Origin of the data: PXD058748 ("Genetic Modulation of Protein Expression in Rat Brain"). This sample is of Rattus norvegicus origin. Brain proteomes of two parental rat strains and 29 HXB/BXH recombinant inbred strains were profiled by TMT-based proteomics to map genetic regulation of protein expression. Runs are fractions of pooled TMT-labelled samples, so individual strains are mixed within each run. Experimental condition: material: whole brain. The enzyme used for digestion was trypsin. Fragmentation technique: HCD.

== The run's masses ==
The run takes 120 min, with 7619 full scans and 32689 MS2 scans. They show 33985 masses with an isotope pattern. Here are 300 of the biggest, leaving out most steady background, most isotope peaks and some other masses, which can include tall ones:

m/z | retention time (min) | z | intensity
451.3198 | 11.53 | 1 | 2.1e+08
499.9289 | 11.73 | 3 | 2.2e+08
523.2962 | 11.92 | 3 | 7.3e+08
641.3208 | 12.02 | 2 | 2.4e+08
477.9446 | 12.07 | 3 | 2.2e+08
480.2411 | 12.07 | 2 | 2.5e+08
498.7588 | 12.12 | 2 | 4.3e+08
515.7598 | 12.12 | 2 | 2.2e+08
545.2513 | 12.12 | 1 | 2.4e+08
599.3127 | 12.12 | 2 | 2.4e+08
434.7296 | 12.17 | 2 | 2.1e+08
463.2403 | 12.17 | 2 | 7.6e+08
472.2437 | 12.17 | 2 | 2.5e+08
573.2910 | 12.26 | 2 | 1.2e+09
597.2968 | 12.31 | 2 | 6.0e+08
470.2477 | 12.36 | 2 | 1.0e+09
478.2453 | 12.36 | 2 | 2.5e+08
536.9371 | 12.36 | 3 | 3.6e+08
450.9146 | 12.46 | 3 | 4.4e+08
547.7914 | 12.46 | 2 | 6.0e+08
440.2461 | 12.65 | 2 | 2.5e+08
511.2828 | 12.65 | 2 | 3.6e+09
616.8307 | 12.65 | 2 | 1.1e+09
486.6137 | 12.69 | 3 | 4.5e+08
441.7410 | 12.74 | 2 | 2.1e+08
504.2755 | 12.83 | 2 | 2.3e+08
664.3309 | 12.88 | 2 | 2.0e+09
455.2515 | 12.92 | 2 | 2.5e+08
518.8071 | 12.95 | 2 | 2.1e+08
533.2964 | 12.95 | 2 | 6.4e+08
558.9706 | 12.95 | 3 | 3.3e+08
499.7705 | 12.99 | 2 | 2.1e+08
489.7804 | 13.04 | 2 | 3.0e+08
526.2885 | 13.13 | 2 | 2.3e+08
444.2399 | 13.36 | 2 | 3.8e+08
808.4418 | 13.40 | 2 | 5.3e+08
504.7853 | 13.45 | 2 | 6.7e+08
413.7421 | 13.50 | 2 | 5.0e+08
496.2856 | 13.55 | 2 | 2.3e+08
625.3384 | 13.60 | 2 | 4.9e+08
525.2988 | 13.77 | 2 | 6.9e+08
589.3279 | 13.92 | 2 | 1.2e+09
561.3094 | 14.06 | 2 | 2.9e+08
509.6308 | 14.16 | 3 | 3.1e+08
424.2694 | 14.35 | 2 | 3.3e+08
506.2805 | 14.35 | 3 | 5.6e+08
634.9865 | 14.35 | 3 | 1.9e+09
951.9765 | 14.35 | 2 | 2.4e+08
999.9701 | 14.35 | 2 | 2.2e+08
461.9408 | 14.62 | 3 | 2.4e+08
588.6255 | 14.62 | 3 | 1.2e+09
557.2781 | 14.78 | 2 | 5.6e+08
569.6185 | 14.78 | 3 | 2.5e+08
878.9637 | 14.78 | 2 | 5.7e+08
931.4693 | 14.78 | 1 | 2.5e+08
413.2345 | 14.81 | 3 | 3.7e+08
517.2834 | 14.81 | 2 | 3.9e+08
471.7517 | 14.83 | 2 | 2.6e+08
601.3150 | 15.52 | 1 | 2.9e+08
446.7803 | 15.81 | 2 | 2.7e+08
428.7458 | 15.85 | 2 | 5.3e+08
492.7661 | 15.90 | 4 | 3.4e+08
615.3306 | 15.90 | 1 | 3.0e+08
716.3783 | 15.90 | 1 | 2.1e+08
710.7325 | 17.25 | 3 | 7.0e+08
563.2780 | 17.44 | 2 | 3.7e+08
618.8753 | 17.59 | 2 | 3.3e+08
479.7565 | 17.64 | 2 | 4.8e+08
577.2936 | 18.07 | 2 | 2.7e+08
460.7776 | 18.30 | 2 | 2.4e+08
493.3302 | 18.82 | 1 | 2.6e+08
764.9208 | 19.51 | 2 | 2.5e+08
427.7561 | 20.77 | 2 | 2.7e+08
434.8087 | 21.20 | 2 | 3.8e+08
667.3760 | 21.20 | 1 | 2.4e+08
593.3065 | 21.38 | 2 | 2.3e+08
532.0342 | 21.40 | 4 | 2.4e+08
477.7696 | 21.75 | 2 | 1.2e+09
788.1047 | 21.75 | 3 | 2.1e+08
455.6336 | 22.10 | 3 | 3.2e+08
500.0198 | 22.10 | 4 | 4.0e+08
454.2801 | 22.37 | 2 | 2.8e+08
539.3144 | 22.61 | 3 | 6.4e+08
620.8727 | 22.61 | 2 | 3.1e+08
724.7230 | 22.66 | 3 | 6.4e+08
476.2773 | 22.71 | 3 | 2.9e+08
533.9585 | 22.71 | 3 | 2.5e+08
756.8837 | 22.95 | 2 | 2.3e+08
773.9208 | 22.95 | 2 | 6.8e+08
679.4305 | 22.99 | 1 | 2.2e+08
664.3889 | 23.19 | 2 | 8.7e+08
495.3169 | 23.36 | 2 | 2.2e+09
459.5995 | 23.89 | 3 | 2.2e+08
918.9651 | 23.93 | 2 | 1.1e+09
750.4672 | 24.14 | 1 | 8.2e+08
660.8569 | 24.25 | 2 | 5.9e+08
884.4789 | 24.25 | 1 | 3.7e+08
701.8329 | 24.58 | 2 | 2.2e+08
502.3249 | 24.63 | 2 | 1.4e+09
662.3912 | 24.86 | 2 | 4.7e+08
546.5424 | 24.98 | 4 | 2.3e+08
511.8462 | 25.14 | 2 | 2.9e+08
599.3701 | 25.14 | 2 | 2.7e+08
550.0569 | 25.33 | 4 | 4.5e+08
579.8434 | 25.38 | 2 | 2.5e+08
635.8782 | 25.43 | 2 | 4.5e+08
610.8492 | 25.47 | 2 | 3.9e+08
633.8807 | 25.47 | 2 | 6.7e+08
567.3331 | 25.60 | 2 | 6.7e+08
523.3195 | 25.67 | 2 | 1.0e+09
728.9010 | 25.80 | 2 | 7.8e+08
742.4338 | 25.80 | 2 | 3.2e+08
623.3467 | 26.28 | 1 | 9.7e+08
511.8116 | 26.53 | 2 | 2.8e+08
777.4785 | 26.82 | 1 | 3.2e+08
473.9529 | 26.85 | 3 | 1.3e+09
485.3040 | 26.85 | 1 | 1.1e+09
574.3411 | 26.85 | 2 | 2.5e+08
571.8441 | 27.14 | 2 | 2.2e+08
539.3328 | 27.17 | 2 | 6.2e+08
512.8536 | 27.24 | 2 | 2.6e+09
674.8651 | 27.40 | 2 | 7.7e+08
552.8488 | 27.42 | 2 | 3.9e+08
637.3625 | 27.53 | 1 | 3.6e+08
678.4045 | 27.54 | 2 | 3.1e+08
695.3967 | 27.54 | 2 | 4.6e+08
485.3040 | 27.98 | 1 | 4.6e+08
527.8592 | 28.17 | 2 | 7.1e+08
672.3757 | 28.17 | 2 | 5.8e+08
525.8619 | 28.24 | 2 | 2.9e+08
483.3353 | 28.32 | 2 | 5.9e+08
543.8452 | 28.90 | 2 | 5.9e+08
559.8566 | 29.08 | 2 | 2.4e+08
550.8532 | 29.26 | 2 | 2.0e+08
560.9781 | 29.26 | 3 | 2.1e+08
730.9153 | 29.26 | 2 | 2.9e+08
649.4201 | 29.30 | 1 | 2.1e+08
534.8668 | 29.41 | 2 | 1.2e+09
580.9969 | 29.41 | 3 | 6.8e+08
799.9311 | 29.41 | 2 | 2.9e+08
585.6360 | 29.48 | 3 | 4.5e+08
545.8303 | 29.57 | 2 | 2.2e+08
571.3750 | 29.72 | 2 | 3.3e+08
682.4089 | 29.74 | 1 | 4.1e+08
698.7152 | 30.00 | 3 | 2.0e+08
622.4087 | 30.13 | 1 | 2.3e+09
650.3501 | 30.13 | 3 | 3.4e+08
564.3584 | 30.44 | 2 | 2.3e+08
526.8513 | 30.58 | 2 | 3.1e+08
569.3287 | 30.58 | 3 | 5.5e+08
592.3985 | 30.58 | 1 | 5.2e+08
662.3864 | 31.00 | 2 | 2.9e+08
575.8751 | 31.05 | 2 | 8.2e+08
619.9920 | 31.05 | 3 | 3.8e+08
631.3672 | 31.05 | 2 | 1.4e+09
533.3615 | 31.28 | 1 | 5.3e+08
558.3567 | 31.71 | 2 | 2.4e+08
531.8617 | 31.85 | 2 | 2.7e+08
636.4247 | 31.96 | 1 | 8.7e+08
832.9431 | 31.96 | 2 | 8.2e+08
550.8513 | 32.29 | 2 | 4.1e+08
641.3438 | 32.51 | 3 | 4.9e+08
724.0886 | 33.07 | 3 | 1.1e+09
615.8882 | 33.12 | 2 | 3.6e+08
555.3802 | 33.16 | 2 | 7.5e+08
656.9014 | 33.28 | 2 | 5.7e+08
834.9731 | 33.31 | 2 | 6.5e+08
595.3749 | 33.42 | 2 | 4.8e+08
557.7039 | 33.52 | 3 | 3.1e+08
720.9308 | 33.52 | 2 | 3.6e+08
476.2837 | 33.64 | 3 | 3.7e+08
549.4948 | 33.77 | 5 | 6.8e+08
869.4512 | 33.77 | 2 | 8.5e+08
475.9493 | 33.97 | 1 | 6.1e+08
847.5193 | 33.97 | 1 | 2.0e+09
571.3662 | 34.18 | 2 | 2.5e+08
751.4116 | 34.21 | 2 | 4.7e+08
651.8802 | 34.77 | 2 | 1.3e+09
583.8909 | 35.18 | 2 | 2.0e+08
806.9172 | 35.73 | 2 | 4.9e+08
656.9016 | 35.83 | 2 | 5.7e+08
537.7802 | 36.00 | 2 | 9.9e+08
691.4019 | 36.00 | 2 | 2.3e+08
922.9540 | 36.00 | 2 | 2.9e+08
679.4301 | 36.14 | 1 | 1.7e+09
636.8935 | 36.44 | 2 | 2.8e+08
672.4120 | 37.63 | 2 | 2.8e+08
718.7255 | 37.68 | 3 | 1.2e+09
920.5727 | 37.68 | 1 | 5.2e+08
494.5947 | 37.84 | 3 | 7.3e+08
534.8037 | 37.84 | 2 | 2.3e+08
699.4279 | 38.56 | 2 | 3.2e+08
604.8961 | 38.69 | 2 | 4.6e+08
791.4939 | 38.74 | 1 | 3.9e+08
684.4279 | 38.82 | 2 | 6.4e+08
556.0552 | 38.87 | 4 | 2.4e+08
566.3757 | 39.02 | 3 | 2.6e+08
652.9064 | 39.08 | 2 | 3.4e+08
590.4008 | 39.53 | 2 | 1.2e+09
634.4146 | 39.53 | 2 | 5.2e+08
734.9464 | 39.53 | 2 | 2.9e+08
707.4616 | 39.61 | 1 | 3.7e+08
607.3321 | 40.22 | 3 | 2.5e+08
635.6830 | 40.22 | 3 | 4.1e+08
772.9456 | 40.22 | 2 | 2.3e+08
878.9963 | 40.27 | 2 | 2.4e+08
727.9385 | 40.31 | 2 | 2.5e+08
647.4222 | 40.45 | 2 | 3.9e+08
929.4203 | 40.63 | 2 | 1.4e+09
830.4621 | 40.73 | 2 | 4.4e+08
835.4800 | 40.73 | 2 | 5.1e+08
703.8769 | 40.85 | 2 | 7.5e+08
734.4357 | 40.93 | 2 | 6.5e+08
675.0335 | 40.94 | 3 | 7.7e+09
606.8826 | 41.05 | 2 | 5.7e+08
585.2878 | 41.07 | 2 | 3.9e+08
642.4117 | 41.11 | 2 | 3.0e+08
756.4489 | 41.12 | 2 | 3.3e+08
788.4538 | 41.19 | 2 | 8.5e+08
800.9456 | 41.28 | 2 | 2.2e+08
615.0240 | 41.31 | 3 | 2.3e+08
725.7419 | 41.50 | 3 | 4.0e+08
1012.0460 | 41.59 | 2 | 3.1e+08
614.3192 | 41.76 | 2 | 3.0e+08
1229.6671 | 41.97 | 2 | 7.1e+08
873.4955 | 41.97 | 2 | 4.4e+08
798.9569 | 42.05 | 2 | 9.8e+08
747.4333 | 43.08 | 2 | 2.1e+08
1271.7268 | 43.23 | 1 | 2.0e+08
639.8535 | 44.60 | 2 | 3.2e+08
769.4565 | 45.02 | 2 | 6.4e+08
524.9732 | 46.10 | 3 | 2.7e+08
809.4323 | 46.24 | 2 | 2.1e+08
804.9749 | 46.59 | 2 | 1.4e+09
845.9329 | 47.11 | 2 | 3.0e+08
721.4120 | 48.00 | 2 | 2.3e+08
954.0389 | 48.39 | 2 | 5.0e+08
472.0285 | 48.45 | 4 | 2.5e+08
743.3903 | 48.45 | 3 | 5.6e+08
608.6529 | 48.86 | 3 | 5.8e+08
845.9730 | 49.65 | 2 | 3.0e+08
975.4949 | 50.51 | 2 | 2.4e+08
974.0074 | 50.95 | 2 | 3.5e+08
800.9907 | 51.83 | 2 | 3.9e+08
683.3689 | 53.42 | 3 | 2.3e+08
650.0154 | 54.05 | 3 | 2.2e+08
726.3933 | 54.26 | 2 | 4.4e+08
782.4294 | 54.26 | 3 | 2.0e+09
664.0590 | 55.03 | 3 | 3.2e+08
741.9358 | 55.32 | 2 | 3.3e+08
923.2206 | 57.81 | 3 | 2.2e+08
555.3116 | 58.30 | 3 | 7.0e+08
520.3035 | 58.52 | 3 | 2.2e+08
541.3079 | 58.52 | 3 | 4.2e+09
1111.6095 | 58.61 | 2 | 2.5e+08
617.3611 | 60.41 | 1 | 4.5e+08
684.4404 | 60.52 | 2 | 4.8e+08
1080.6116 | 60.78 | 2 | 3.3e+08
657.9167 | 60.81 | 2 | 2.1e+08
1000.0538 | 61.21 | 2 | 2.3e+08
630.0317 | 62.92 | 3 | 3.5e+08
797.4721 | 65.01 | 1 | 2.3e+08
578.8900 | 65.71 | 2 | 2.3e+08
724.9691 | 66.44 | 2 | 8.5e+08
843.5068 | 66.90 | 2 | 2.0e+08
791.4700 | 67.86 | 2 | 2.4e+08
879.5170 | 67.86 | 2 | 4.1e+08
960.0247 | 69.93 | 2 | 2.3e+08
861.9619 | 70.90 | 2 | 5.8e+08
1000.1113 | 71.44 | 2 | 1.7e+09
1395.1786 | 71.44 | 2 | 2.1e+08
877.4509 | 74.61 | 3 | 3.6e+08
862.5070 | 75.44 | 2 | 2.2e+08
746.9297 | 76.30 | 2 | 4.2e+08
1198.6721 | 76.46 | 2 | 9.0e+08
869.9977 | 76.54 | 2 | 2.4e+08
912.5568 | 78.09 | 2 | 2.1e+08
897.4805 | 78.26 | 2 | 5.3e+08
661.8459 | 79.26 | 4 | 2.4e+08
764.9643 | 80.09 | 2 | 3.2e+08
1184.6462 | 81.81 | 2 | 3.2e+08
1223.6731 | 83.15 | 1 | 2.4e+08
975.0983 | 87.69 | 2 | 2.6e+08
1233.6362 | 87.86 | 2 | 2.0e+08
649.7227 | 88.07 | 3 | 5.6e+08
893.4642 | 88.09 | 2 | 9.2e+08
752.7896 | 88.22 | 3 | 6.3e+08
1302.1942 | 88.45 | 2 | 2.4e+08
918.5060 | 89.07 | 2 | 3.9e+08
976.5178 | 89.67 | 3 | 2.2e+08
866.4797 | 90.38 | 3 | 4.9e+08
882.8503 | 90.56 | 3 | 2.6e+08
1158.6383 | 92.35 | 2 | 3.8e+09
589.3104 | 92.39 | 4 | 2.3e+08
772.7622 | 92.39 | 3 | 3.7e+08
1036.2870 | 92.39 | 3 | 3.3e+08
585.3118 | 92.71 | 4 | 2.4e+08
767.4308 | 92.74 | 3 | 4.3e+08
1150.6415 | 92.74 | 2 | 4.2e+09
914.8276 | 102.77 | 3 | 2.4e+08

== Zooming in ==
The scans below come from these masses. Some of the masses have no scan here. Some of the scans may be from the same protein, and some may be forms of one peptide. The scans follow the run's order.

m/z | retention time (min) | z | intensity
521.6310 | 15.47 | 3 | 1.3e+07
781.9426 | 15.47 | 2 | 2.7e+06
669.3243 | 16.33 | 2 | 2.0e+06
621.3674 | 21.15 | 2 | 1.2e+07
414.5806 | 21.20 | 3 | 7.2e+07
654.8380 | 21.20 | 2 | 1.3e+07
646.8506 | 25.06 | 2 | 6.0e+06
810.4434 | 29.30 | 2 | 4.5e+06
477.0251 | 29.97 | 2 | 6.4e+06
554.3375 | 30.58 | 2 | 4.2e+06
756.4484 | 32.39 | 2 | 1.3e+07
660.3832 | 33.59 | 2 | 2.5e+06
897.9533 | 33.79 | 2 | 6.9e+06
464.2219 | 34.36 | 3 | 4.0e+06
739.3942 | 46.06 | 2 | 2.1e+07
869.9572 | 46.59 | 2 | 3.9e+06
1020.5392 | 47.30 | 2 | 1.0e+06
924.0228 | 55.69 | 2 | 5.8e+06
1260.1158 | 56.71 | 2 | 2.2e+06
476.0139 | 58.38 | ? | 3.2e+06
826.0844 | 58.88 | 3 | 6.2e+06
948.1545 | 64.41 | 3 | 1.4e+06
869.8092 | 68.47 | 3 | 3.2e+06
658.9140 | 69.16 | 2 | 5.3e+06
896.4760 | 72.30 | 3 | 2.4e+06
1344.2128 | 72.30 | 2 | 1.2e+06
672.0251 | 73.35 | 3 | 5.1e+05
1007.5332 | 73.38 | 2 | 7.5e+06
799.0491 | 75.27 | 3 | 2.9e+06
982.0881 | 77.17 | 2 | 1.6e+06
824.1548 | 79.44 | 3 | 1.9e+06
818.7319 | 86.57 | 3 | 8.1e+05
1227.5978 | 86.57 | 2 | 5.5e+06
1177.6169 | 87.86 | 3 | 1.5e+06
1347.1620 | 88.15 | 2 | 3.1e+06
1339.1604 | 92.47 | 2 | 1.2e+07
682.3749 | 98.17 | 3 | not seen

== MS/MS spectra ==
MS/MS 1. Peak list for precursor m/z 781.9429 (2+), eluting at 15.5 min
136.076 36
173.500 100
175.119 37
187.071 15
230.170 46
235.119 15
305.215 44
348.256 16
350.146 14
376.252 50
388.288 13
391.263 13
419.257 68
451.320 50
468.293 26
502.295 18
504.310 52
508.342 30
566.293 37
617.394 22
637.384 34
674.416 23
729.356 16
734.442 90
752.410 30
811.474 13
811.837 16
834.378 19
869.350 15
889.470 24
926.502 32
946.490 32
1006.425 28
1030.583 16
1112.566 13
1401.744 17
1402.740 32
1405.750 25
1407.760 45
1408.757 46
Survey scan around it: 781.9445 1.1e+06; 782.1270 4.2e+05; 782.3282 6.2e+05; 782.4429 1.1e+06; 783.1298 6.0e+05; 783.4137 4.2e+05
Rank 1: [+304.2071]-AQLGHDEGK[+304.2071] (confidence 0.99)
Protein: Histidine--tRNA ligase, cytoplasmic (Hars1, Q4QQV4)
Ion assignments: tag ion 305.215 | a1 348.256 | b1 376.252 | y1 451.320 | b2 504.310 | y2 508.342 | b3 617.394 | y3 637.384 | b4 674.416 | y4 752.410 | b5 811.474 | y5 889.470 | b6 926.502 | y6 946.490 | b8 1112.566

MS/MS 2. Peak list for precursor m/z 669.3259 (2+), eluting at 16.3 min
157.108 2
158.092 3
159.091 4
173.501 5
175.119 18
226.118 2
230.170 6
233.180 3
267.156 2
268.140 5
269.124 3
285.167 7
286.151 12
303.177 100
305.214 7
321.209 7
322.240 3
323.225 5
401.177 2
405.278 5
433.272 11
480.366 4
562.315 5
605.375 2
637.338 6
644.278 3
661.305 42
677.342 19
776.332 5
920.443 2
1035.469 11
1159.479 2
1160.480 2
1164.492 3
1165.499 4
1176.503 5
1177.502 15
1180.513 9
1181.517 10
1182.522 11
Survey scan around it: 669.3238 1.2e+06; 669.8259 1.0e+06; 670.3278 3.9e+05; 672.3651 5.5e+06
Rank 1: [+304.2071]-QEDWGDQR (confidence 0.99)
Protein: C-type mannose receptor 2 (Mrc2, Q4TU93)
Ion assignments: y1-H2O 157.108 | y1-NH3 158.092 | immonium W 159.091 | y1 175.119 | y2-H2O 285.167 | y2-NH3 286.151 | y2 303.177 | tag ion 305.214 | y3-NH3 401.177 | a1 405.278 | b1 433.272 | b2 562.315 | y5-NH3 644.278 | y5 661.305 | b3 677.342 | y6 776.332 | b5 920.443 | b6 1035.469

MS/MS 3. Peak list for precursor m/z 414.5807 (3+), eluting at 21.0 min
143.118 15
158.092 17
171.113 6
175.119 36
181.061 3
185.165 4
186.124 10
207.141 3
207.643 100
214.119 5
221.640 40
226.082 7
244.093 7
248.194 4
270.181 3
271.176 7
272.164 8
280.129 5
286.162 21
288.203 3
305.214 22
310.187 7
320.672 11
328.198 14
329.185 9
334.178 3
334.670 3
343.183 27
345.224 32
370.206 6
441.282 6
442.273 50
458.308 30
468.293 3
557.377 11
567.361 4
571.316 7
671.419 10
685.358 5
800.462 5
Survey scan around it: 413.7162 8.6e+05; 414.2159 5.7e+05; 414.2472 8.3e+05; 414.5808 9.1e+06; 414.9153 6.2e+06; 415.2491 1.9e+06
Rank 1: [+304.2071]-HENVIGIR (confidence 0.99)
Protein: Mitogen-activated protein kinase 3 (Mapk3, P21708)
Ion assignments: int. IG-CO 143.118 | y1-NH3 158.092 | int. IG 171.113 | y1 175.119 | int. NV-CO 186.124 | int. NV 214.119 | b1²⁺ 221.640 | int. EN-H2O 226.082 | int. EN 244.093 | int. VIG 270.181 | y2-NH3 271.176 | b2²⁺ 286.162 | y2 288.203 | tag ion 305.214 | y3-NH3 328.198 | b3-H2O²⁺ 334.178 | b3-NH3²⁺ 334.670 | b3²⁺ 343.183 | y3 345.224 | y4-NH3 441.282 | b1 442.273 | y4 458.308 | y5 557.377 | b2 571.316 | y6 671.419 | b3 685.358 | y7 800.462

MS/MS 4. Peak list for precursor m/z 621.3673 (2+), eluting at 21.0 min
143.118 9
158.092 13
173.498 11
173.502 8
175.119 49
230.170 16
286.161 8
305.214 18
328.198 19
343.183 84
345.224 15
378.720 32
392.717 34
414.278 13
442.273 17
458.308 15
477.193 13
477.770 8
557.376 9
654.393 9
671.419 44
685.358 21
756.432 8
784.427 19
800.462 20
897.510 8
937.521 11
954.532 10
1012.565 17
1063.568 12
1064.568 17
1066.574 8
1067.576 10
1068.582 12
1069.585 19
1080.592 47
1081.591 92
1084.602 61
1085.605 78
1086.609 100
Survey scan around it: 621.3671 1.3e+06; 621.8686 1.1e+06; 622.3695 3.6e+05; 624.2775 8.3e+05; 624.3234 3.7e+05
The same neutral mass as scan 3, in a different charge state and at about the same time. Recurring here: scan 3's b1, b3, y1, y3, y4, y5, y6 and y7.
Rank 1: [+304.2071]-HENVIGIR (confidence 0.99)
Protein: Mitogen-activated protein kinase 3 (Mapk3, P21708)
Ion assignments: y1-NH3 158.092 | y1 175.119 | tag ion 305.214 | y3-NH3 328.198 | y3 345.224 | b4²⁺ 392.717 | a1 414.278 | b1 442.273 | y4 458.308 | b6²⁺ 477.770 | y5 557.376 | y6-NH3 654.393 | y6 671.419 | b3 685.358 | a4 756.432 | b4 784.427 | y7 800.462 | b5 897.510 | b6 954.532

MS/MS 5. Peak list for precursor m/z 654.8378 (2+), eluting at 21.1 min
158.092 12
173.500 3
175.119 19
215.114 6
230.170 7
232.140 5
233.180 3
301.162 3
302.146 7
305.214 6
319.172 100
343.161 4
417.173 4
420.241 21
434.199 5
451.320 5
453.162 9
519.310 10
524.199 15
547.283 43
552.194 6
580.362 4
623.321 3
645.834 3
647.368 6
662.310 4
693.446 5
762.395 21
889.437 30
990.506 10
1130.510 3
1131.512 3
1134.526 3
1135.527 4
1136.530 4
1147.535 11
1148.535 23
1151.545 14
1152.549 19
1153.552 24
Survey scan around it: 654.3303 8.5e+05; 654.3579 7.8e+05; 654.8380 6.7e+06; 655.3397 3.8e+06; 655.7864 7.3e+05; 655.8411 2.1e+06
Rank 1: [+304.2071]-DVQDLDSGR (confidence 0.99)
Protein: RUN and FYVE domain-containing protein 1 (Rufy1, F1LR42)
Ion assignments: y1-NH3 158.092 | y1 175.119 | y2-NH3 215.114 | y2 232.140 | y3-H2O 301.162 | y3-NH3 302.146 | tag ion 305.214 | y3 319.172 | int. VQD 343.161 | y4-NH3 417.173 | b1 420.241 | y4 434.199 | b2 519.310 | y5 547.283 | precursor-H2O²⁺ 645.834 | b3 647.368 | y6 662.310 | b4 762.395 | y8 889.437 | b6 990.506

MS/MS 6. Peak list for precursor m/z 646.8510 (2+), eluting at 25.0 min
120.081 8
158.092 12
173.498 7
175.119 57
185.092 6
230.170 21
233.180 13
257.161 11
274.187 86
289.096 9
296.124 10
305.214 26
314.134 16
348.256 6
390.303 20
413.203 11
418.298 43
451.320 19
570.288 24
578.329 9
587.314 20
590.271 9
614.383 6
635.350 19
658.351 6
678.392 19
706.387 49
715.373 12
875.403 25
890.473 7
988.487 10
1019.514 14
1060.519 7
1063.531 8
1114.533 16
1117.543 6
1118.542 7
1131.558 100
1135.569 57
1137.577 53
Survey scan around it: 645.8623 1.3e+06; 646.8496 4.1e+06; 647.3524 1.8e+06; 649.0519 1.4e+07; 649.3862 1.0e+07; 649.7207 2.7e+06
Rank 1: [+304.2071]-LC[+57.0215]GAPSEVR (confidence 0.99)
Protein: Tankyrase 1 binding protein 1 (Tnks1bp1, D3ZF26)
Ion assignments: y1-NH3 158.092 | y1 175.119 | int. PS 185.092 | y2-NH3 257.161 | y2 274.187 | int. C[+57.0215]GA 289.096 | int. PSE-H2O 296.124 | tag ion 305.214 | int. PSE 314.134 | a1 390.303 | int. PSEV 413.203 | b1 418.298 | y5-NH3 570.288 | b2 578.329 | y5 587.314 | b3 635.350 | y6 658.351 | a4 678.392 | b4 706.387 | y7 715.373 | y8 875.403 | b6 890.473 | b7 1019.514

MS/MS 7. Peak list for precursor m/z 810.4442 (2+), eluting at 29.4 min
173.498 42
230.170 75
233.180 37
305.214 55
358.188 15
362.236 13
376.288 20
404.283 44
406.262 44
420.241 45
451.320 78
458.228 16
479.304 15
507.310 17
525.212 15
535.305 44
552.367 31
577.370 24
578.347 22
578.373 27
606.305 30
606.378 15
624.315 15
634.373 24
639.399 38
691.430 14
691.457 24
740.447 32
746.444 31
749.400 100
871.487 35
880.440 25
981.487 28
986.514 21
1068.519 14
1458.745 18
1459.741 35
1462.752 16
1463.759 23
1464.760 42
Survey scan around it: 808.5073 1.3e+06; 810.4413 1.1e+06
Rank 1: [+304.2071]-TEVDMTSTK[+304.2071] (confidence 0.99)
Protein: Leucine rich adaptor protein 1 (Lurap1, D4A8G3)
Ion assignments: tag ion 305.214 | b1 406.262 | y1 451.320 | a2 507.310 | b2 535.305 | y2 552.367 | a3 606.378 | b3 634.373 | y3 639.399 | y4 740.447 | b4 749.400 | y5 871.487 | b5 880.440 | b6 981.487 | y6 986.514 | b7 1068.519

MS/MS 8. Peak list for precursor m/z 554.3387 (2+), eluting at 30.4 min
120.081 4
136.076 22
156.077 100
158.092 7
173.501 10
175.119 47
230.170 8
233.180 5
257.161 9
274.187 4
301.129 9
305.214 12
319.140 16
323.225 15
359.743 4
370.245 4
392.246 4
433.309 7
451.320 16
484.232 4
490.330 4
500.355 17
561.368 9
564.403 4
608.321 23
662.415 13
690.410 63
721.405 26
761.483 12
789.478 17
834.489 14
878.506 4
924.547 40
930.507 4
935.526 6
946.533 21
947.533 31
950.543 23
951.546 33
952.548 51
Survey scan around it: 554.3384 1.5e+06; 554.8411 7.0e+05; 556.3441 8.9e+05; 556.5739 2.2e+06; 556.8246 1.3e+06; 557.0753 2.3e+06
Rank 1: [+304.2071]-SSELLVR (confidence 0.99)
Protein: Kinesin light chain 4 (Klc4, Q5PQM2)
Ion assignments: y1-NH3 158.092 | y1 175.119 | y2-NH3 257.161 | y2 274.187 | tag ion 305.214 | y3-NH3 370.245 | b1 392.246 | y4 500.355 | b3 608.321 | b4 721.405 | b5 834.489

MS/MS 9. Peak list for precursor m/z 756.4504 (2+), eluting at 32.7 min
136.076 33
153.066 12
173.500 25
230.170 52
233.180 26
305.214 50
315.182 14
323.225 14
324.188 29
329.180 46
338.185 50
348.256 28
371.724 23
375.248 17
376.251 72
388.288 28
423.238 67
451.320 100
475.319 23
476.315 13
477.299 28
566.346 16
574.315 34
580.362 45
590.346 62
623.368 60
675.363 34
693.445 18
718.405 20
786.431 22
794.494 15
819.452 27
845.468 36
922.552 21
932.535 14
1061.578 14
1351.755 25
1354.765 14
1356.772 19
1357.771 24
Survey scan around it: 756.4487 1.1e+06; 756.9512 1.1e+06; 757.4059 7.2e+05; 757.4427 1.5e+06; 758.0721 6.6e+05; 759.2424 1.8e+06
Rank 1: [+304.2071]-AVDQTIEK[+304.2071] (confidence 0.99)
Protein: Lysosome membrane protein 2 (Scarb2, P27615)
Ion assignments: tag ion 305.214 | a1 348.256 | b1 376.251 | y1 451.320 | b2 475.319 | y2 580.362 | b3 590.346 | y3 693.445 | b4 718.405 | y4 794.494 | b5 819.452 | y5 922.552 | b6 932.535 | b7 1061.578

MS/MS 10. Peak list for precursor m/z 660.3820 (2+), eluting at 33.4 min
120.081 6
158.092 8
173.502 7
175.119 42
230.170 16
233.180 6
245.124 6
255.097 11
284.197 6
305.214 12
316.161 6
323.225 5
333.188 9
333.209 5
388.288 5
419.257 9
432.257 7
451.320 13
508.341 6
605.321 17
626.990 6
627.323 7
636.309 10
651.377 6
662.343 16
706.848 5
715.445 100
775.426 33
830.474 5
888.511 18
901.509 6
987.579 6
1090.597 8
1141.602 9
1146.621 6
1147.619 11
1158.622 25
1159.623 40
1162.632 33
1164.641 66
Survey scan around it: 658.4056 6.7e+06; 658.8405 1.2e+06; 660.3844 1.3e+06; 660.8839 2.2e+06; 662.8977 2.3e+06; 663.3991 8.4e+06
Rank 1: [+304.2071]-NADGLIVASR (confidence 0.99)
Protein: tRNA (adenine(58)-N(1))-methyltransferase non-catalytic subunit TRM6 (Trmt6, A6HQH3)
Ion assignments: y1-NH3 158.092 | y1 175.119 | y2-NH3 245.124 | int. GLI 284.197 | tag ion 305.214 | y3-NH3 316.161 | y3 333.188 | b1 419.257 | y4 432.257 | b3 605.321 | precursor-H2O²⁺ 651.377 | b4 662.343 | y7 715.445 | b5 775.426 | y8 830.474 | b6 888.511 | y9 901.509 | b7 987.579

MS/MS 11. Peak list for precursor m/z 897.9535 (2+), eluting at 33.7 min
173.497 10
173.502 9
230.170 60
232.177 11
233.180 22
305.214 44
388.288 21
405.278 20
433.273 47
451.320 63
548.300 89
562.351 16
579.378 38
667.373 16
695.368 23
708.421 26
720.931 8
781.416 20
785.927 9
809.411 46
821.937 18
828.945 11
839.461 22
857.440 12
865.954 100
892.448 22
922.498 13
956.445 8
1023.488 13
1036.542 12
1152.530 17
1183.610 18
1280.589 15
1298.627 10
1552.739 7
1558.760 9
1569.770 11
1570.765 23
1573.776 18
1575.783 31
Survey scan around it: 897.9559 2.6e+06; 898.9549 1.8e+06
Rank 1: [+304.2071]-QDFNM[+15.9949]MEQK[+304.2071] (confidence 0.99)
Protein: Adducin 1 (Add1, A0A8I6ALT1)
Ion assignments: tag ion 305.214 | a1 405.278 | b1 433.273 | y1 451.320 | b2 548.300 | y2-NH3 562.351 | y2 579.378 | a3 667.373 | b3 695.368 | y3 708.421 | a4 781.416 | b4 809.411 | y4 839.461 | precursor-CH4SO²⁺ 865.954 | b5-CH4SO 892.448 | y5-CH4SO 922.498 | b5 956.445 | b6-CH4SO 1023.488 | y6-CH4SO 1036.542 | b7-CH4SO 1152.530 | y7-CH4SO 1183.610 | b8-CH4SO 1280.589

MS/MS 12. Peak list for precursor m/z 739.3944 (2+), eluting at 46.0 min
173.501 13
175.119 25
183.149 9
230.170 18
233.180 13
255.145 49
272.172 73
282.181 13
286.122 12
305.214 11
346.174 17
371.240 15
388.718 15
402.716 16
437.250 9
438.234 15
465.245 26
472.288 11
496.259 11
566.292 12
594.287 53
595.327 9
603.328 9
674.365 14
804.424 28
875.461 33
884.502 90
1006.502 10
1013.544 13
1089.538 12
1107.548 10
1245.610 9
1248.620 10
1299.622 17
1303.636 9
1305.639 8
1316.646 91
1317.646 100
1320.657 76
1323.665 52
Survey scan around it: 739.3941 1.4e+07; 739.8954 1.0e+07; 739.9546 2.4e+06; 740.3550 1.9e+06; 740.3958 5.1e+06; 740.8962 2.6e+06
Rank 1: [+304.2071]-C[+57.0215]EPIAMTVPR (confidence 0.99)
Protein: Coronin-1A (Coro1a, Q91ZN1)
Ion assignments: y1 175.119 | y2-NH3 255.145 | y2 272.172 | int. PIA 282.181 | tag ion 305.214 | y3 371.240 | a1 437.250 | b1 465.245 | y4 472.288 | a2 566.292 | b2 594.287 | y5 603.328 | y6 674.365 | b4 804.424 | b5 875.461 | y8 884.502 | b6 1006.502 | y9 1013.544 | b7-H2O 1089.538 | b7 1107.548

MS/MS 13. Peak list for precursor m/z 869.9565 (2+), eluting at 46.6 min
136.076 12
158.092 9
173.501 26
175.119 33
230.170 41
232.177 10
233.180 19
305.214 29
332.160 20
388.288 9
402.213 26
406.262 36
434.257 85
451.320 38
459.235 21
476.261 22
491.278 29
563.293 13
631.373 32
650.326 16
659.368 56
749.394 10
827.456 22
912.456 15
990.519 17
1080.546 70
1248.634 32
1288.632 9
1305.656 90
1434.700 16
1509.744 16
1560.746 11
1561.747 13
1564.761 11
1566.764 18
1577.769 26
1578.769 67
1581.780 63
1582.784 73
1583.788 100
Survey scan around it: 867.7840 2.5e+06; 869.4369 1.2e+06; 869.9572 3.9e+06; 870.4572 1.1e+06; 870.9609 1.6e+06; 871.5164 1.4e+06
Rank 1: [+304.2071]-EGPAPAYVSSGPFR (confidence 0.99)
Protein: Atypical kinase COQ8A, mitochondrial (Coq8a, Q5BJQ0)
Ion assignments: immonium Y 136.076 | y1-NH3 158.092 | y1 175.119 | tag ion 305.214 | int. PAY 332.160 | y3-NH3 402.213 | a1 406.262 | b1 434.257 | y4-NH3 459.235 | y4 476.261 | b2 491.278 | y5 563.293 | a4 631.373 | y6 650.326 | b4 659.368 | y7 749.394 | b6 827.456 | y8 912.456 | b7 990.519 | y10 1080.546 | y12 1248.634 | y13-NH3 1288.632 | y13 1305.656

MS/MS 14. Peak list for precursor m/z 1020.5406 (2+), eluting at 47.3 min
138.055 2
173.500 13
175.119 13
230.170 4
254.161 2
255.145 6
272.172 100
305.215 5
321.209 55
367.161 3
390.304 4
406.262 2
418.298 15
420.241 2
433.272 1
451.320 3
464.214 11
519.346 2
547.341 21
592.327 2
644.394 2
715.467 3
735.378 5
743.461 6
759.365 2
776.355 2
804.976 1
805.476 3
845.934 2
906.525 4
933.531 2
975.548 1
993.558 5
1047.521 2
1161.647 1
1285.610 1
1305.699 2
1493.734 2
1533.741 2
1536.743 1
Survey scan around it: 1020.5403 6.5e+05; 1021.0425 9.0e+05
Rank 1: [+304.2071]-LEPVYSPAGSPPPGDPR (confidence 0.99)
Protein: Ribosomal protein S6 kinase (Rps6ka4, D3ZSB7)
Ion assignments: y1 175.119 | y2-H2O 254.161 | y2-NH3 255.145 | y2 272.172 | tag ion 305.215 | int. PPGD 367.161 | a1 390.304 | b1 418.298 | int. PPPGD 464.214 | a2 519.346 | b2 547.341 | b3 644.394 | a4 715.467 | y7 735.378 | b4 743.461 | b5 906.525 | b6-H2O 975.548 | b6 993.558 | y11 1047.521 | b8 1161.647 | b10 1305.699 | y15 1493.734

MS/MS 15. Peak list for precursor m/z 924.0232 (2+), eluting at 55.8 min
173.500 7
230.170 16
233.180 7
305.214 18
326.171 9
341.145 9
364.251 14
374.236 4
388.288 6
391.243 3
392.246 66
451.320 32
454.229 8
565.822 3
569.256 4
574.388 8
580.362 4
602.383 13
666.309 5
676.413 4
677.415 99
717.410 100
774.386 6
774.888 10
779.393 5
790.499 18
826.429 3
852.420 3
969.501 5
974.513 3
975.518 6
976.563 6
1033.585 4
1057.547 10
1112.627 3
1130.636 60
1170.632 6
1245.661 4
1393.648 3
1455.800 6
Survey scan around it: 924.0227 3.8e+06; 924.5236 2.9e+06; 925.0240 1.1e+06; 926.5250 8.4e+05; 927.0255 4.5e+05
Rank 1: [+304.2071]-SPLDPGGELPEK[+304.2071] (confidence 0.99)
Protein: Calmodulin-regulated spectrin-associated protein 1 (Camsap1, D3Z8E6)
Ion assignments: tag ion 305.214 | int. PLD 326.171 | int. PGGE 341.145 | a1 364.251 | b1 392.246 | y1 451.320 | int. PGGEL 454.229 | y8²⁺ 565.822 | a3 574.388 | y2 580.362 | b3 602.383 | y3 677.415 | b4 717.410 | y4 790.499 | y6 976.563 | y7 1033.585 | b8 1057.547 | y8-H2O 1112.627 | y8 1130.636 | b9 1170.632 | y9 1245.661 | y11 1455.800

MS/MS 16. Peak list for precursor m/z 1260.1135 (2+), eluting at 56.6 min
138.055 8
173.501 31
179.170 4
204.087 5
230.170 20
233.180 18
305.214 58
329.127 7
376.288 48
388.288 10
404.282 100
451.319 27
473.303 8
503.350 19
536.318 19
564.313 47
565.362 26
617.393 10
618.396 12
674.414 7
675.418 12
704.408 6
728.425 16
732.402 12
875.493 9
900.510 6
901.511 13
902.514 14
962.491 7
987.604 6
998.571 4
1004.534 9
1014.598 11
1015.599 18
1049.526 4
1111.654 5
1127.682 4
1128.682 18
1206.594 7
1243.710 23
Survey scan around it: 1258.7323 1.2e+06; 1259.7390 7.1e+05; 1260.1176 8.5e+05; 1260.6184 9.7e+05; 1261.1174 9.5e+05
Rank 1: [+304.2071]-VC[+57.0215]PATESTYSDEFYNK[+304.2071] (confidence 0.99)
Protein: Ubiquitin-like modifier activating enzyme 6 (Uba6, A0ABK0LTY5)
Ion assignments: tag ion 305.214 | int. C[+57.0215]PA 329.127 | a1 376.288 | b1 404.282 | y1 451.319 | a2 536.318 | b2 564.313 | y2 565.362 | a4 704.408 | y3 728.425 | b4 732.402 | y4 875.493 | b6 962.491 | y5 1004.534 | b7 1049.526 | y7 1206.594

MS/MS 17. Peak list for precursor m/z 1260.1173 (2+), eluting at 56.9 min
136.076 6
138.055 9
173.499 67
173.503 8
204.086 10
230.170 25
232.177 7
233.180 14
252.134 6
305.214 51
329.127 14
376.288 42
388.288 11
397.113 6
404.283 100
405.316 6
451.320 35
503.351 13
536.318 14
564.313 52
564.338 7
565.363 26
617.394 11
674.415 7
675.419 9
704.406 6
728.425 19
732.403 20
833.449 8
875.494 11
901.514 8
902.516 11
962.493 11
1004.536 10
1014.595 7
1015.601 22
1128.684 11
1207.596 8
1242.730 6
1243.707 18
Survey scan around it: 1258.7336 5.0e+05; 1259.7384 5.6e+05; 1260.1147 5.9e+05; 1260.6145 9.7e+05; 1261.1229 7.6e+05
The same precursor as scan 16 and at about the same time. The peaks in common include that scan's b2, b4, b6, y1, y2, y3, y4 and y5.
Rank 1: [+304.2071]-VC[+57.0215]PATESTYSDEFYNK[+304.2071] (confidence 0.99)
Protein: Ubiquitin-like modifier activating enzyme 6 (Uba6, A0ABK0LTY5)
Ion assignments: immonium Y 136.076 | tag ion 305.214 | int. C[+57.0215]PA 329.127 | a1 376.288 | b1 404.283 | y1 451.320 | a2 536.318 | b2 564.313 | y2 565.363 | a4 704.406 | y3 728.425 | b4 732.403 | b5 833.449 | y4 875.494 | b6 962.493 | y5 1004.536

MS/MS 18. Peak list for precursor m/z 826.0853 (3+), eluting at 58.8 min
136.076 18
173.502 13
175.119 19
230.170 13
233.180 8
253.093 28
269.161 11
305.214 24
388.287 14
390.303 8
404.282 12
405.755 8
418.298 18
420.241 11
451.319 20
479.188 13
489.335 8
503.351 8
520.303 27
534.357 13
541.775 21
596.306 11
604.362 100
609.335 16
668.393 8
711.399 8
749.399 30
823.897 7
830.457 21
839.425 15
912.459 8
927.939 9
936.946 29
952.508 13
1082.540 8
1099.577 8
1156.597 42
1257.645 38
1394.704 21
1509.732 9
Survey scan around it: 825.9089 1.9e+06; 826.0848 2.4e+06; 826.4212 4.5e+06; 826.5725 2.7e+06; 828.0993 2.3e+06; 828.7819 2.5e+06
Rank 1: [+304.2071]-IADPEHDHTGFLTEYVATR (confidence 0.99)
Protein: Mitogen-activated protein kinase 3 (Mapk3, P21708)
Ion assignments: immonium Y 136.076 | y1 175.119 | int. HD 253.093 | tag ion 305.214 | a1 390.303 | b1 418.298 | int. DPEH 479.188 | b2 489.335 | b7²⁺ 541.775 | b3 604.362 | y5 609.335 | y14²⁺ 823.897 | b5 830.457 | y7 839.425 | y16-H2O²⁺ 927.939 | y16²⁺ 936.946 | y8 952.508 | b7 1082.540 | y9 1099.577 | y10 1156.597 | y11 1257.645 | y12 1394.704 | y13 1509.732

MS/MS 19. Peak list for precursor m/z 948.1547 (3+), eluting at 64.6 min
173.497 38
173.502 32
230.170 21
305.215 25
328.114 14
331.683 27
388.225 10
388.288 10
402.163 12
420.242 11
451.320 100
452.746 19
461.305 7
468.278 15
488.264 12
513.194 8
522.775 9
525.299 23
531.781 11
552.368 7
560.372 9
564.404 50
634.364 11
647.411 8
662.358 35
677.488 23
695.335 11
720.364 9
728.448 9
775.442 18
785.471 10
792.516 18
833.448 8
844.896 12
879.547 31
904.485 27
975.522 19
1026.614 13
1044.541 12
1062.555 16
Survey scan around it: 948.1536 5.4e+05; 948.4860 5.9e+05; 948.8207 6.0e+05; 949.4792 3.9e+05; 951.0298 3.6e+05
Rank 1: [+304.2071]-YGHLEASPDDGQNQFSDIIK[+304.2071] (confidence 0.99)
Protein: Utrophin (Utrn, G3V7L1)
Ion assignments: tag ion 305.215 | int. PDD 328.114 | b3²⁺ 331.683 | b4²⁺ 388.225 | y1 451.320 | b5²⁺ 452.746 | b1 468.278 | b6²⁺ 488.264 | int. PDDGQ 513.194 | b7-H2O²⁺ 522.775 | b2 525.299 | b7²⁺ 531.781 | y2 564.404 | a3 634.364 | b3 662.358 | y3 677.488 | b10²⁺ 695.335 | b4 775.442 | y4 792.516 | b13²⁺ 844.896 | y5 879.547 | b5 904.485 | b6 975.522 | y6 1026.614 | b7-H2O 1044.541 | b7 1062.555

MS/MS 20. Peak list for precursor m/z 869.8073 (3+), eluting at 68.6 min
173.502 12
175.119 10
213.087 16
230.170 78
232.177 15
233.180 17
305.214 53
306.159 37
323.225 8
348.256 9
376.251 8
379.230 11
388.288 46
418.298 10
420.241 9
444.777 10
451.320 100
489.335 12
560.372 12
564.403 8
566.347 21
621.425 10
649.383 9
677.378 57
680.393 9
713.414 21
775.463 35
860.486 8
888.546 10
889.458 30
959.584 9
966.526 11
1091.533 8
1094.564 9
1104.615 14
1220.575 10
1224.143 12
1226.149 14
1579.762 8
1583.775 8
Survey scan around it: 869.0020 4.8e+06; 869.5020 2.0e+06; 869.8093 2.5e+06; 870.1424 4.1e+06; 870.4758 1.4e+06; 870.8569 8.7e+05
Rank 1: [+42.0106]-SDK[+304.2071]PDMAEIEK[+304.2071]FDK[+304.2071] (confidence 0.99)
Protein: Thymosin beta-4 (Tmsb4x, P62329)
Ion assignments: tag ion 305.214 | y1 451.320 | y2 566.347 | a3 649.383 | b3 677.378 | y3 713.414 | b5 889.458 | b7 1091.533 | b8 1220.575

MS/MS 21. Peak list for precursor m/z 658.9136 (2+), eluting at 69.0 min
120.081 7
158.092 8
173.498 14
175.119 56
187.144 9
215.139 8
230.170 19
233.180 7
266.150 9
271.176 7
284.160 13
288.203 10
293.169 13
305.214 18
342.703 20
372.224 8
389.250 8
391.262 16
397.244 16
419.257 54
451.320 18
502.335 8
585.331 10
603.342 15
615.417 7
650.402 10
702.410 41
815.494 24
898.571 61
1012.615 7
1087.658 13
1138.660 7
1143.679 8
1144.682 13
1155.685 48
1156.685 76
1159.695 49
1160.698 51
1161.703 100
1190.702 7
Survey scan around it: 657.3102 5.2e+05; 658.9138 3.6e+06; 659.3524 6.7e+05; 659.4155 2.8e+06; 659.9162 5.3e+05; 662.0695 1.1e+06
Rank 1: [+304.2071]-NPSVLLTLR (confidence 0.99)
Protein: Xaa-Pro dipeptidase (Pepd, Q5I0D7)
Ion assignments: y1-NH3 158.092 | y1 175.119 | int. PSV-H2O 266.150 | y2-NH3 271.176 | int. PSV 284.160 | y2 288.203 | tag ion 305.214 | y3-NH3 372.224 | y3 389.250 | a1 391.262 | int. PSVL 397.244 | b1 419.257 | y4 502.335 | b3-H2O 585.331 | b3 603.342 | y5 615.417 | precursor-NH3²⁺ 650.402 | b4 702.410 | b5 815.494 | y8 898.571

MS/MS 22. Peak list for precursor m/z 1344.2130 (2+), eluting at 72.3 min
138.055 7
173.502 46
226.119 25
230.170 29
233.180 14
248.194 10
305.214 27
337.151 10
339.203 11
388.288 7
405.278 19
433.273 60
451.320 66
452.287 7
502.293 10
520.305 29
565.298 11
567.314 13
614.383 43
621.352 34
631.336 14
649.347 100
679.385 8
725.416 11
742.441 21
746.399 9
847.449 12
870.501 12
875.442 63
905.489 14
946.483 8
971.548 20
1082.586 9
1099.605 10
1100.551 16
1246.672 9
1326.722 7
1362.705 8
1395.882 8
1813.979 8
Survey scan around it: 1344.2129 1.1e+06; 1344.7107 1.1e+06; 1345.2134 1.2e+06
Rank 1: [+304.2071]-QSEPEPQILDFQTQQYK[+304.2071] (confidence 0.99)
Protein: Peroxisomal acyl-coenzyme A oxidase 1 (Acox1, P07872)
Ion assignments: int. PQ 226.119 | tag ion 305.214 | int. PQI 339.203 | a1 405.278 | b1 433.273 | y1 451.320 | int. PQIL 452.287 | b2-H2O 502.293 | b2 520.305 | int. PEPQI 565.298 | int. PQILD 567.314 | y2 614.383 | a3 621.352 | b3-H2O 631.336 | b3 649.347 | y3-NH3 725.416 | y3 742.441 | b4 746.399 | a5 847.449 | y4 870.501 | b5 875.442 | y5 971.548 | y6-NH3 1082.586 | y6 1099.605 | b7 1100.551 | y7 1246.672 | b9 1326.722

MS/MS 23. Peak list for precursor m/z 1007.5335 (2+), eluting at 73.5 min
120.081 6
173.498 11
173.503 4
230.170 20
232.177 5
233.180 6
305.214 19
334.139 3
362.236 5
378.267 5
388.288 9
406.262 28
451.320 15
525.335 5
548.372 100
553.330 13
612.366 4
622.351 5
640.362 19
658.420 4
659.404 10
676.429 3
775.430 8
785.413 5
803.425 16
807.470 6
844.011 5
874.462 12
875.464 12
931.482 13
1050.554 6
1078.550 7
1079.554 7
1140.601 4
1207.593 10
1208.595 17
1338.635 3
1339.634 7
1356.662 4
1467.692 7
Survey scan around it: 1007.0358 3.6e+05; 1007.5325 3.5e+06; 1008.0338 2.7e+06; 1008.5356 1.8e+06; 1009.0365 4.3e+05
Rank 1: [+304.2071]-TFSYAGFEMQPK[+304.2071] (confidence 0.99)
Protein: T-complex protein 1 subunit eta (Cct7, A0A8I6AR12)
Ion assignments: immonium F 120.081 | tag ion 305.214 | int. GFE 334.139 | a1 378.267 | b1 406.262 | y1 451.320 | a2 525.335 | y2 548.372 | b2 553.330 | a3 612.366 | b3-H2O 622.351 | b3 640.362 | y3-H2O 658.420 | y3-NH3 659.404 | y3 676.429 | a4 775.430 | b4-H2O 785.413 | b4 803.425 | y4 807.470 | b5 874.462 | b5+i 875.464 | b6 931.482 | a7 1050.554 | b7 1078.550 | b7+i 1079.554 | y7 1140.601 | b8 1207.593 | b9 1338.635

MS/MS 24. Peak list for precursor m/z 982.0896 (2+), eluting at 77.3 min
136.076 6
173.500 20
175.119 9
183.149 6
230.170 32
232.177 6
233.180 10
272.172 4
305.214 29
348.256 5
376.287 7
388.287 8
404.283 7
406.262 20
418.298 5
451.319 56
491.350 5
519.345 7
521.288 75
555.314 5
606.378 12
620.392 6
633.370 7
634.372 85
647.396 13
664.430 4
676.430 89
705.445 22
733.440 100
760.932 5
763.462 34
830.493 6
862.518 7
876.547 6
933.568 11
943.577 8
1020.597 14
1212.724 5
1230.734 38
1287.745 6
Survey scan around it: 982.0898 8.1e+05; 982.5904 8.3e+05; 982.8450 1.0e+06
Rank 1: [+304.2071]-TDLVPLSGLSPQK[+304.2071] (confidence 0.99)
Protein: A-kinase anchor protein 6 (Akap6, Q9WVC7)
Ion assignments: tag ion 305.214 | b1 406.262 | y1 451.319 | b2 521.288 | int. PLSGLS 555.314 | a3 606.378 | b3 634.372 | y3 676.430 | a4 705.445 | b4 733.440 | y4 763.462 | b5 830.493 | y5 876.547 | y6 933.568 | b6 943.577 | y7 1020.597 | y9-H2O 1212.724 | y9 1230.734 | b10 1287.745

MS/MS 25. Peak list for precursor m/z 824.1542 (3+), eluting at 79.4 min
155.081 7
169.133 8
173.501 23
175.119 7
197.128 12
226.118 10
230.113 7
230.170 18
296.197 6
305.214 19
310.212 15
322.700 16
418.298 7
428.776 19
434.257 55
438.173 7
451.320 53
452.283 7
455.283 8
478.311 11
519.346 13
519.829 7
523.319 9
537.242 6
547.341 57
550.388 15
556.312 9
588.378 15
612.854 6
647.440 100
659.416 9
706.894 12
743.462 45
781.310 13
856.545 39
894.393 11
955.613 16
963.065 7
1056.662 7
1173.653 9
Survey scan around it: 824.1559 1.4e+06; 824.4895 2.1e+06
Rank 1: [+304.2071]-EIPVLVTQISSTNHPVK[+304.2071] (confidence 0.99)
Protein: Plexin domain containing 2 (Plxdc2, A0ABK0LUU7)
Ion assignments: int. PV-CO 169.133 | int. PV 197.128 | int. TQ 230.113 | tag ion 305.214 | int. IPV 310.212 | b1 434.257 | y1 451.320 | a2 519.346 | b2 547.341 | y2 550.388 | y3 647.440 | b4 743.462 | b5 856.545 | b6 955.613 | b7 1056.662 | y8 1173.653

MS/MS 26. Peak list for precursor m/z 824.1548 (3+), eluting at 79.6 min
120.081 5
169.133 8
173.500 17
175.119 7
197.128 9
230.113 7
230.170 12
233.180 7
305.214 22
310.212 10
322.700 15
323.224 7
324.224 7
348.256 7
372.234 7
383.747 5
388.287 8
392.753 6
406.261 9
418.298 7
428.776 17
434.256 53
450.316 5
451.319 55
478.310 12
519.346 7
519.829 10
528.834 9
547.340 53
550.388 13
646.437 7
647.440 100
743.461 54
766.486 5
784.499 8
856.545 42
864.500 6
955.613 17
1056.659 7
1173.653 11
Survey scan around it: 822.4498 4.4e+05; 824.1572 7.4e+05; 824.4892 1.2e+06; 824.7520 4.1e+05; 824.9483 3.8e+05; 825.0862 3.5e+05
The same precursor as scan 25 and at about the same time. The peaks in common include that scan's b4, b5, b6, b7, y1, y2, y3 and y8.
Rank 1: [+304.2071]-EIPVLVTQISSTNHPVK[+304.2071] (confidence 0.99)
Protein: Plexin domain containing 2 (Plxdc2, A0ABK0LUU7)
Ion assignments: int. PV-CO 169.133 | int. PV 197.128 | int. TQ 230.113 | tag ion 305.214 | int. IPV 310.212 | y3²⁺ 324.224 | y4²⁺ 392.753 | a1 406.261 | b1 434.256 | y1 451.319 | a2 519.346 | b2 547.340 | y2 550.388 | y3 647.440 | b4 743.461 | y4-H2O 766.486 | y4 784.499 | b5 856.545 | y13²⁺ 864.500 | b6 955.613 | b7 1056.659 | y8 1173.653

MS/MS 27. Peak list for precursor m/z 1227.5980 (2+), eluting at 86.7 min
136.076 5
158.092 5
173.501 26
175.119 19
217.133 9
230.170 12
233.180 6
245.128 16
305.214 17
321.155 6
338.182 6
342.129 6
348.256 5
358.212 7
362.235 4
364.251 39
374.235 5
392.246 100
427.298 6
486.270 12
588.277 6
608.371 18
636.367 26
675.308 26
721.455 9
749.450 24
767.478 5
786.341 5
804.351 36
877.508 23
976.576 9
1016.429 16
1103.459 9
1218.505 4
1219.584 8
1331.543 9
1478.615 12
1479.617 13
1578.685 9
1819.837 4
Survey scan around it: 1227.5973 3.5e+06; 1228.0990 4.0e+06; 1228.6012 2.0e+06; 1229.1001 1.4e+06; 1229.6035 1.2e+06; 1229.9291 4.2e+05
Rank 1: [+304.2071]-SPFLQVFNNSPDESSYYR (confidence 0.99)
Protein: Protein transport protein SEC23 (Sec23b, A0A8I5ZKS5)
Ion assignments: immonium Y 136.076 | y1-NH3 158.092 | y1 175.119 | int. PF-CO 217.133 | int. PF 245.128 | tag ion 305.214 | y2-NH3 321.155 | y2 338.182 | int. PDE 342.129 | int. PFL 358.212 | a1 364.251 | b1 392.246 | int. PFLQ 486.270 | y4 588.277 | a3 608.371 | b3 636.367 | y5 675.308 | a4 721.455 | b4 749.450 | y6-H2O 786.341 | y6 804.351 | b5 877.508 | b6 976.576 | y8 1016.429 | y9 1103.459 | y11 1331.543 | y12 1478.615 | y12+i 1479.617

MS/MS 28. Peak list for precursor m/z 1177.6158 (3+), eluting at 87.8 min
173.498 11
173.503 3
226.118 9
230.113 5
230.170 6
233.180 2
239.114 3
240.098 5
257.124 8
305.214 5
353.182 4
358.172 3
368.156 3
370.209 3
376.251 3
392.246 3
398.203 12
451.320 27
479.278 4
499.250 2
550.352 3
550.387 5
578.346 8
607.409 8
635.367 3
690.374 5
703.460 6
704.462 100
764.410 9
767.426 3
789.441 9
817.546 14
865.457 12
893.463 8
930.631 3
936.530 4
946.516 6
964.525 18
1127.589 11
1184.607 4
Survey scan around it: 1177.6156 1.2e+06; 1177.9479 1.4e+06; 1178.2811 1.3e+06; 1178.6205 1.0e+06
Rank 1: [+304.2071]-SSVGETVYGGSDELSDDITQQQLLPGVK[+304.2071] (confidence 0.99)
Protein: Transcription elongation factor SPT5 (Supt5h, A0A8I5ZR84)
Ion assignments: int. TQ 230.113 | int. QQ 257.124 | tag ion 305.214 | int. TQQ 358.172 | int. QQL 370.209 | b1 392.246 | y1 451.320 | b2 479.278 | a3 550.352 | y2 550.387 | b3 578.346 | y3 607.409 | b4 635.367 | y4 704.462 | b5 764.410 | y5 817.546 | b6 865.457 | y6 930.631 | a7 936.530 | b7-H2O 946.516 | b7 964.525 | b8 1127.589 | b9 1184.607

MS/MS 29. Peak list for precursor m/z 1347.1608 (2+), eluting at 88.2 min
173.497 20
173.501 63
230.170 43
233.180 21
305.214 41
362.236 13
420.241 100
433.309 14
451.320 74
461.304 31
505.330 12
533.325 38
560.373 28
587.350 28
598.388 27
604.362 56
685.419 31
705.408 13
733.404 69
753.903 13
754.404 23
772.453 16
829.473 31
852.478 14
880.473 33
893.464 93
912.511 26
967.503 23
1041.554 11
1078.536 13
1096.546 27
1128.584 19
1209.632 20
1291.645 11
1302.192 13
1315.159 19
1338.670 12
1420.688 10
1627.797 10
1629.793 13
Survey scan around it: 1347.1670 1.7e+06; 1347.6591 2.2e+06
Rank 1: [+304.2071]-DLAEFSELEYSEM[+15.9949]GSSFK[+304.2071] (confidence 0.99)
Protein: Reticulon-4 (Rtn4, Q9JK11)
Ion assignments: tag ion 305.214 | b1 420.241 | y1-H2O 433.309 | y1 451.320 | a2 505.330 | b2 533.325 | y2 598.388 | b3 604.362 | y3 685.419 | a4 705.408 | b4 733.404 | y4 772.453 | y5 829.473 | a5 852.478 | b5 880.473 | y6-CH4SO 912.511 | b6 967.503 | y7-CH4SO 1041.554 | b7-H2O 1078.536 | b7 1096.546 | y8-CH4SO 1128.584 | b8 1209.632 | y9-CH4SO 1291.645 | precursor-CH4SO²⁺ 1315.159 | b9 1338.670 | y10-CH4SO 1420.688

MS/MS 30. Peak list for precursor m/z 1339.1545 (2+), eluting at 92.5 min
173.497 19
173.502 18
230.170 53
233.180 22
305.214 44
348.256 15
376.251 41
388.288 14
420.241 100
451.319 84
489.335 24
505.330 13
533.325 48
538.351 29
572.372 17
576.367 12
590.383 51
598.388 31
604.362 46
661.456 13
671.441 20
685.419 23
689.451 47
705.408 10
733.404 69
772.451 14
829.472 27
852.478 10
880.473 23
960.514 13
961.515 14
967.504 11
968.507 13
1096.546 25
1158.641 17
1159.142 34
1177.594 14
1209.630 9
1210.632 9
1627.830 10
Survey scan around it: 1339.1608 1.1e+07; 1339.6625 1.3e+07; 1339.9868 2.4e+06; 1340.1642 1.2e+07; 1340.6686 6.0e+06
Compared with scan 29, the neutral mass is about 16.01 Da lighter. Shared peaks include scan 29's b6, b7, b8, y1, y2, y3, y4 and y5.
Rank 1: [+304.2071]-DLAEFSELEYSEMGSSFK[+304.2071] (confidence 0.90)
Protein: Reticulon-4 (Rtn4, Q9JK11)
Ion assignments: tag ion 305.214 | b1 420.241 | y1 451.319 | a2 505.330 | b2 533.325 | a3 576.367 | y2 598.388 | b3 604.362 | y3 685.419 | a4 705.408 | b4 733.404 | y4 772.451 | y5 829.472 | a5 852.478 | b5 880.473 | y6 960.514 | y6+i 961.515 | b6 967.504 | b7 1096.546 | b8 1209.630 | b8+i 1210.632

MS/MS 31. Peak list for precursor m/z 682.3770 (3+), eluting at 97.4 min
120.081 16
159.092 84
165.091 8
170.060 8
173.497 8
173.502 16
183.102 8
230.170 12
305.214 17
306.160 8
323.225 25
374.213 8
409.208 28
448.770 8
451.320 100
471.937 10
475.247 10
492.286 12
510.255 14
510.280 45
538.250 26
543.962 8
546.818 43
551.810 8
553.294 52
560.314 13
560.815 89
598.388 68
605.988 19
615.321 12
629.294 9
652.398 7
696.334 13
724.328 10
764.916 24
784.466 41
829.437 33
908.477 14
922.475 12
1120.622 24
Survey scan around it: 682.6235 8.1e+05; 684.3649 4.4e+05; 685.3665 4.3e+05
Rank 1: [+304.2071]-RRGC[+57.0215]DLSFPSNK[+304.2071] (confidence 0.90)
Protein: E3 ubiquitin-protein ligase CHFR (Chfr, A0A8J8XDG1)
Ion assignments: immonium F 120.081 | tag ion 305.214 | y5²⁺ 448.770 | y1 451.320 | b5²⁺ 475.247 | y6²⁺ 492.286 | y3 652.398

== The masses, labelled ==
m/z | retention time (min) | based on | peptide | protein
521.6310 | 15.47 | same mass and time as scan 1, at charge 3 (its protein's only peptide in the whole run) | [+304.2071]-AQLGHDEGK[+304.2071] | Hars1 (rests on one peptide)
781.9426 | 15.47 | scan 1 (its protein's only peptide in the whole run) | [+304.2071]-AQLGHDEGK[+304.2071] | Hars1 (rests on one peptide)
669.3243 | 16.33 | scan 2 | [+304.2071]-QEDWGDQR | Mrc2
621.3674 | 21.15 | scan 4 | [+304.2071]-HENVIGIR | Mapk3
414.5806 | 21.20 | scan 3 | [+304.2071]-HENVIGIR | Mapk3
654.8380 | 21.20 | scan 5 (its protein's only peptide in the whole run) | [+304.2071]-DVQDLDSGR | Rufy1 (rests on one peptide)
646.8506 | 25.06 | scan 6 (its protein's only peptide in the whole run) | [+304.2071]-LC[+57.0215]GAPSEVR | Tnks1bp1 (rests on one peptide)
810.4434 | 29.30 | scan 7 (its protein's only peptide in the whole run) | [+304.2071]-TEVDMTSTK[+304.2071] | Lurap1 (rests on one peptide)
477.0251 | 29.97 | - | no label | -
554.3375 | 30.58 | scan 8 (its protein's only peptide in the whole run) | [+304.2071]-SSELLVR | Klc4 (rests on one peptide)
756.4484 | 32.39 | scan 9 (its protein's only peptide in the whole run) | [+304.2071]-AVDQTIEK[+304.2071] | Scarb2 (rests on one peptide)
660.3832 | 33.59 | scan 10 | [+304.2071]-NADGLIVASR | Trmt6
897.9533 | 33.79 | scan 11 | [+304.2071]-QDFNM[+15.9949]MEQK[+304.2071] | Add1
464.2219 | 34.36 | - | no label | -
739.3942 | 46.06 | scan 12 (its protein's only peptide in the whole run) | [+304.2071]-C[+57.0215]EPIAMTVPR | Coro1a (rests on one peptide)
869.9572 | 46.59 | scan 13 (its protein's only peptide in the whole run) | [+304.2071]-EGPAPAYVSSGPFR | Coq8a (rests on one peptide)
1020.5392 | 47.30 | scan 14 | [+304.2071]-LEPVYSPAGSPPPGDPR | Rps6ka4
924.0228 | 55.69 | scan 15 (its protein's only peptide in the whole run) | [+304.2071]-SPLDPGGELPEK[+304.2071] | Camsap1 (rests on one peptide)
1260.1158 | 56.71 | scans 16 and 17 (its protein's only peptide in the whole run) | [+304.2071]-VC[+57.0215]PATESTYSDEFYNK[+304.2071] | Uba6 (rests on one peptide)
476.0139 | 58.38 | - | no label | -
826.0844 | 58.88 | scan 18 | [+304.2071]-IADPEHDHTGFLTEYVATR | Mapk3
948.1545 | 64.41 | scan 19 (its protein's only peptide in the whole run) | [+304.2071]-YGHLEASPDDGQNQFSDIIK[+304.2071] | Utrn (rests on one peptide)
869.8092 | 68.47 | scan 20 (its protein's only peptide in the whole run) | [+42.0106]-SDK[+304.2071]PDMAEIEK[+304.2071]FDK[+304.2071] | Tmsb4x (rests on one peptide)
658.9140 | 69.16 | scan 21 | [+304.2071]-NPSVLLTLR | Pepd
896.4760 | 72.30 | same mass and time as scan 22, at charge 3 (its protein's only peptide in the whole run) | [+304.2071]-QSEPEPQILDFQTQQYK[+304.2071] | Acox1 (rests on one peptide)
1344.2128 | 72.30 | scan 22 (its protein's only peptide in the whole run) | [+304.2071]-QSEPEPQILDFQTQQYK[+304.2071] | Acox1 (rests on one peptide)
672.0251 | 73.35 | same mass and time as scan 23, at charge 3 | [+304.2071]-TFSYAGFEMQPK[+304.2071] | Cct7
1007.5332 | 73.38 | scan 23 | [+304.2071]-TFSYAGFEMQPK[+304.2071] | Cct7
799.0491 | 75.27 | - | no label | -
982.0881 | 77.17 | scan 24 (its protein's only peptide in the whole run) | [+304.2071]-TDLVPLSGLSPQK[+304.2071] | Akap6 (rests on one peptide)
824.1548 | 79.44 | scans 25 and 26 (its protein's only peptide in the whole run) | [+304.2071]-EIPVLVTQISSTNHPVK[+304.2071] | Plxdc2 (rests on one peptide)
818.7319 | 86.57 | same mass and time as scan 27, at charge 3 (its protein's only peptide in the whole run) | [+304.2071]-SPFLQVFNNSPDESSYYR | Sec23b (rests on one peptide)
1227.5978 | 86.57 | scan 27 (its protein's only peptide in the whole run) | [+304.2071]-SPFLQVFNNSPDESSYYR | Sec23b (rests on one peptide)
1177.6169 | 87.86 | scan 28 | [+304.2071]-SSVGETVYGGSDELSDDITQQQLLPGVK[+304.2071] | Supt5h
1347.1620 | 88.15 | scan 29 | [+304.2071]-DLAEFSELEYSEM[+15.9949]GSSFK[+304.2071] | Rtn4
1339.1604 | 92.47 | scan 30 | [+304.2071]-DLAEFSELEYSEMGSSFK[+304.2071] | Rtn4
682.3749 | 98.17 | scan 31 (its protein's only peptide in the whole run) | [+304.2071]-RRGC[+57.0215]DLSFPSNK[+304.2071] | Chfr (rests on one peptide)

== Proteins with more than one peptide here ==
- Scans 3, 4 and 18: 2 peptides of Mitogen-activated protein kinase 3 (Mapk3, P21708). These scans cover residues 98-105 and 191-209 of its 380 residues.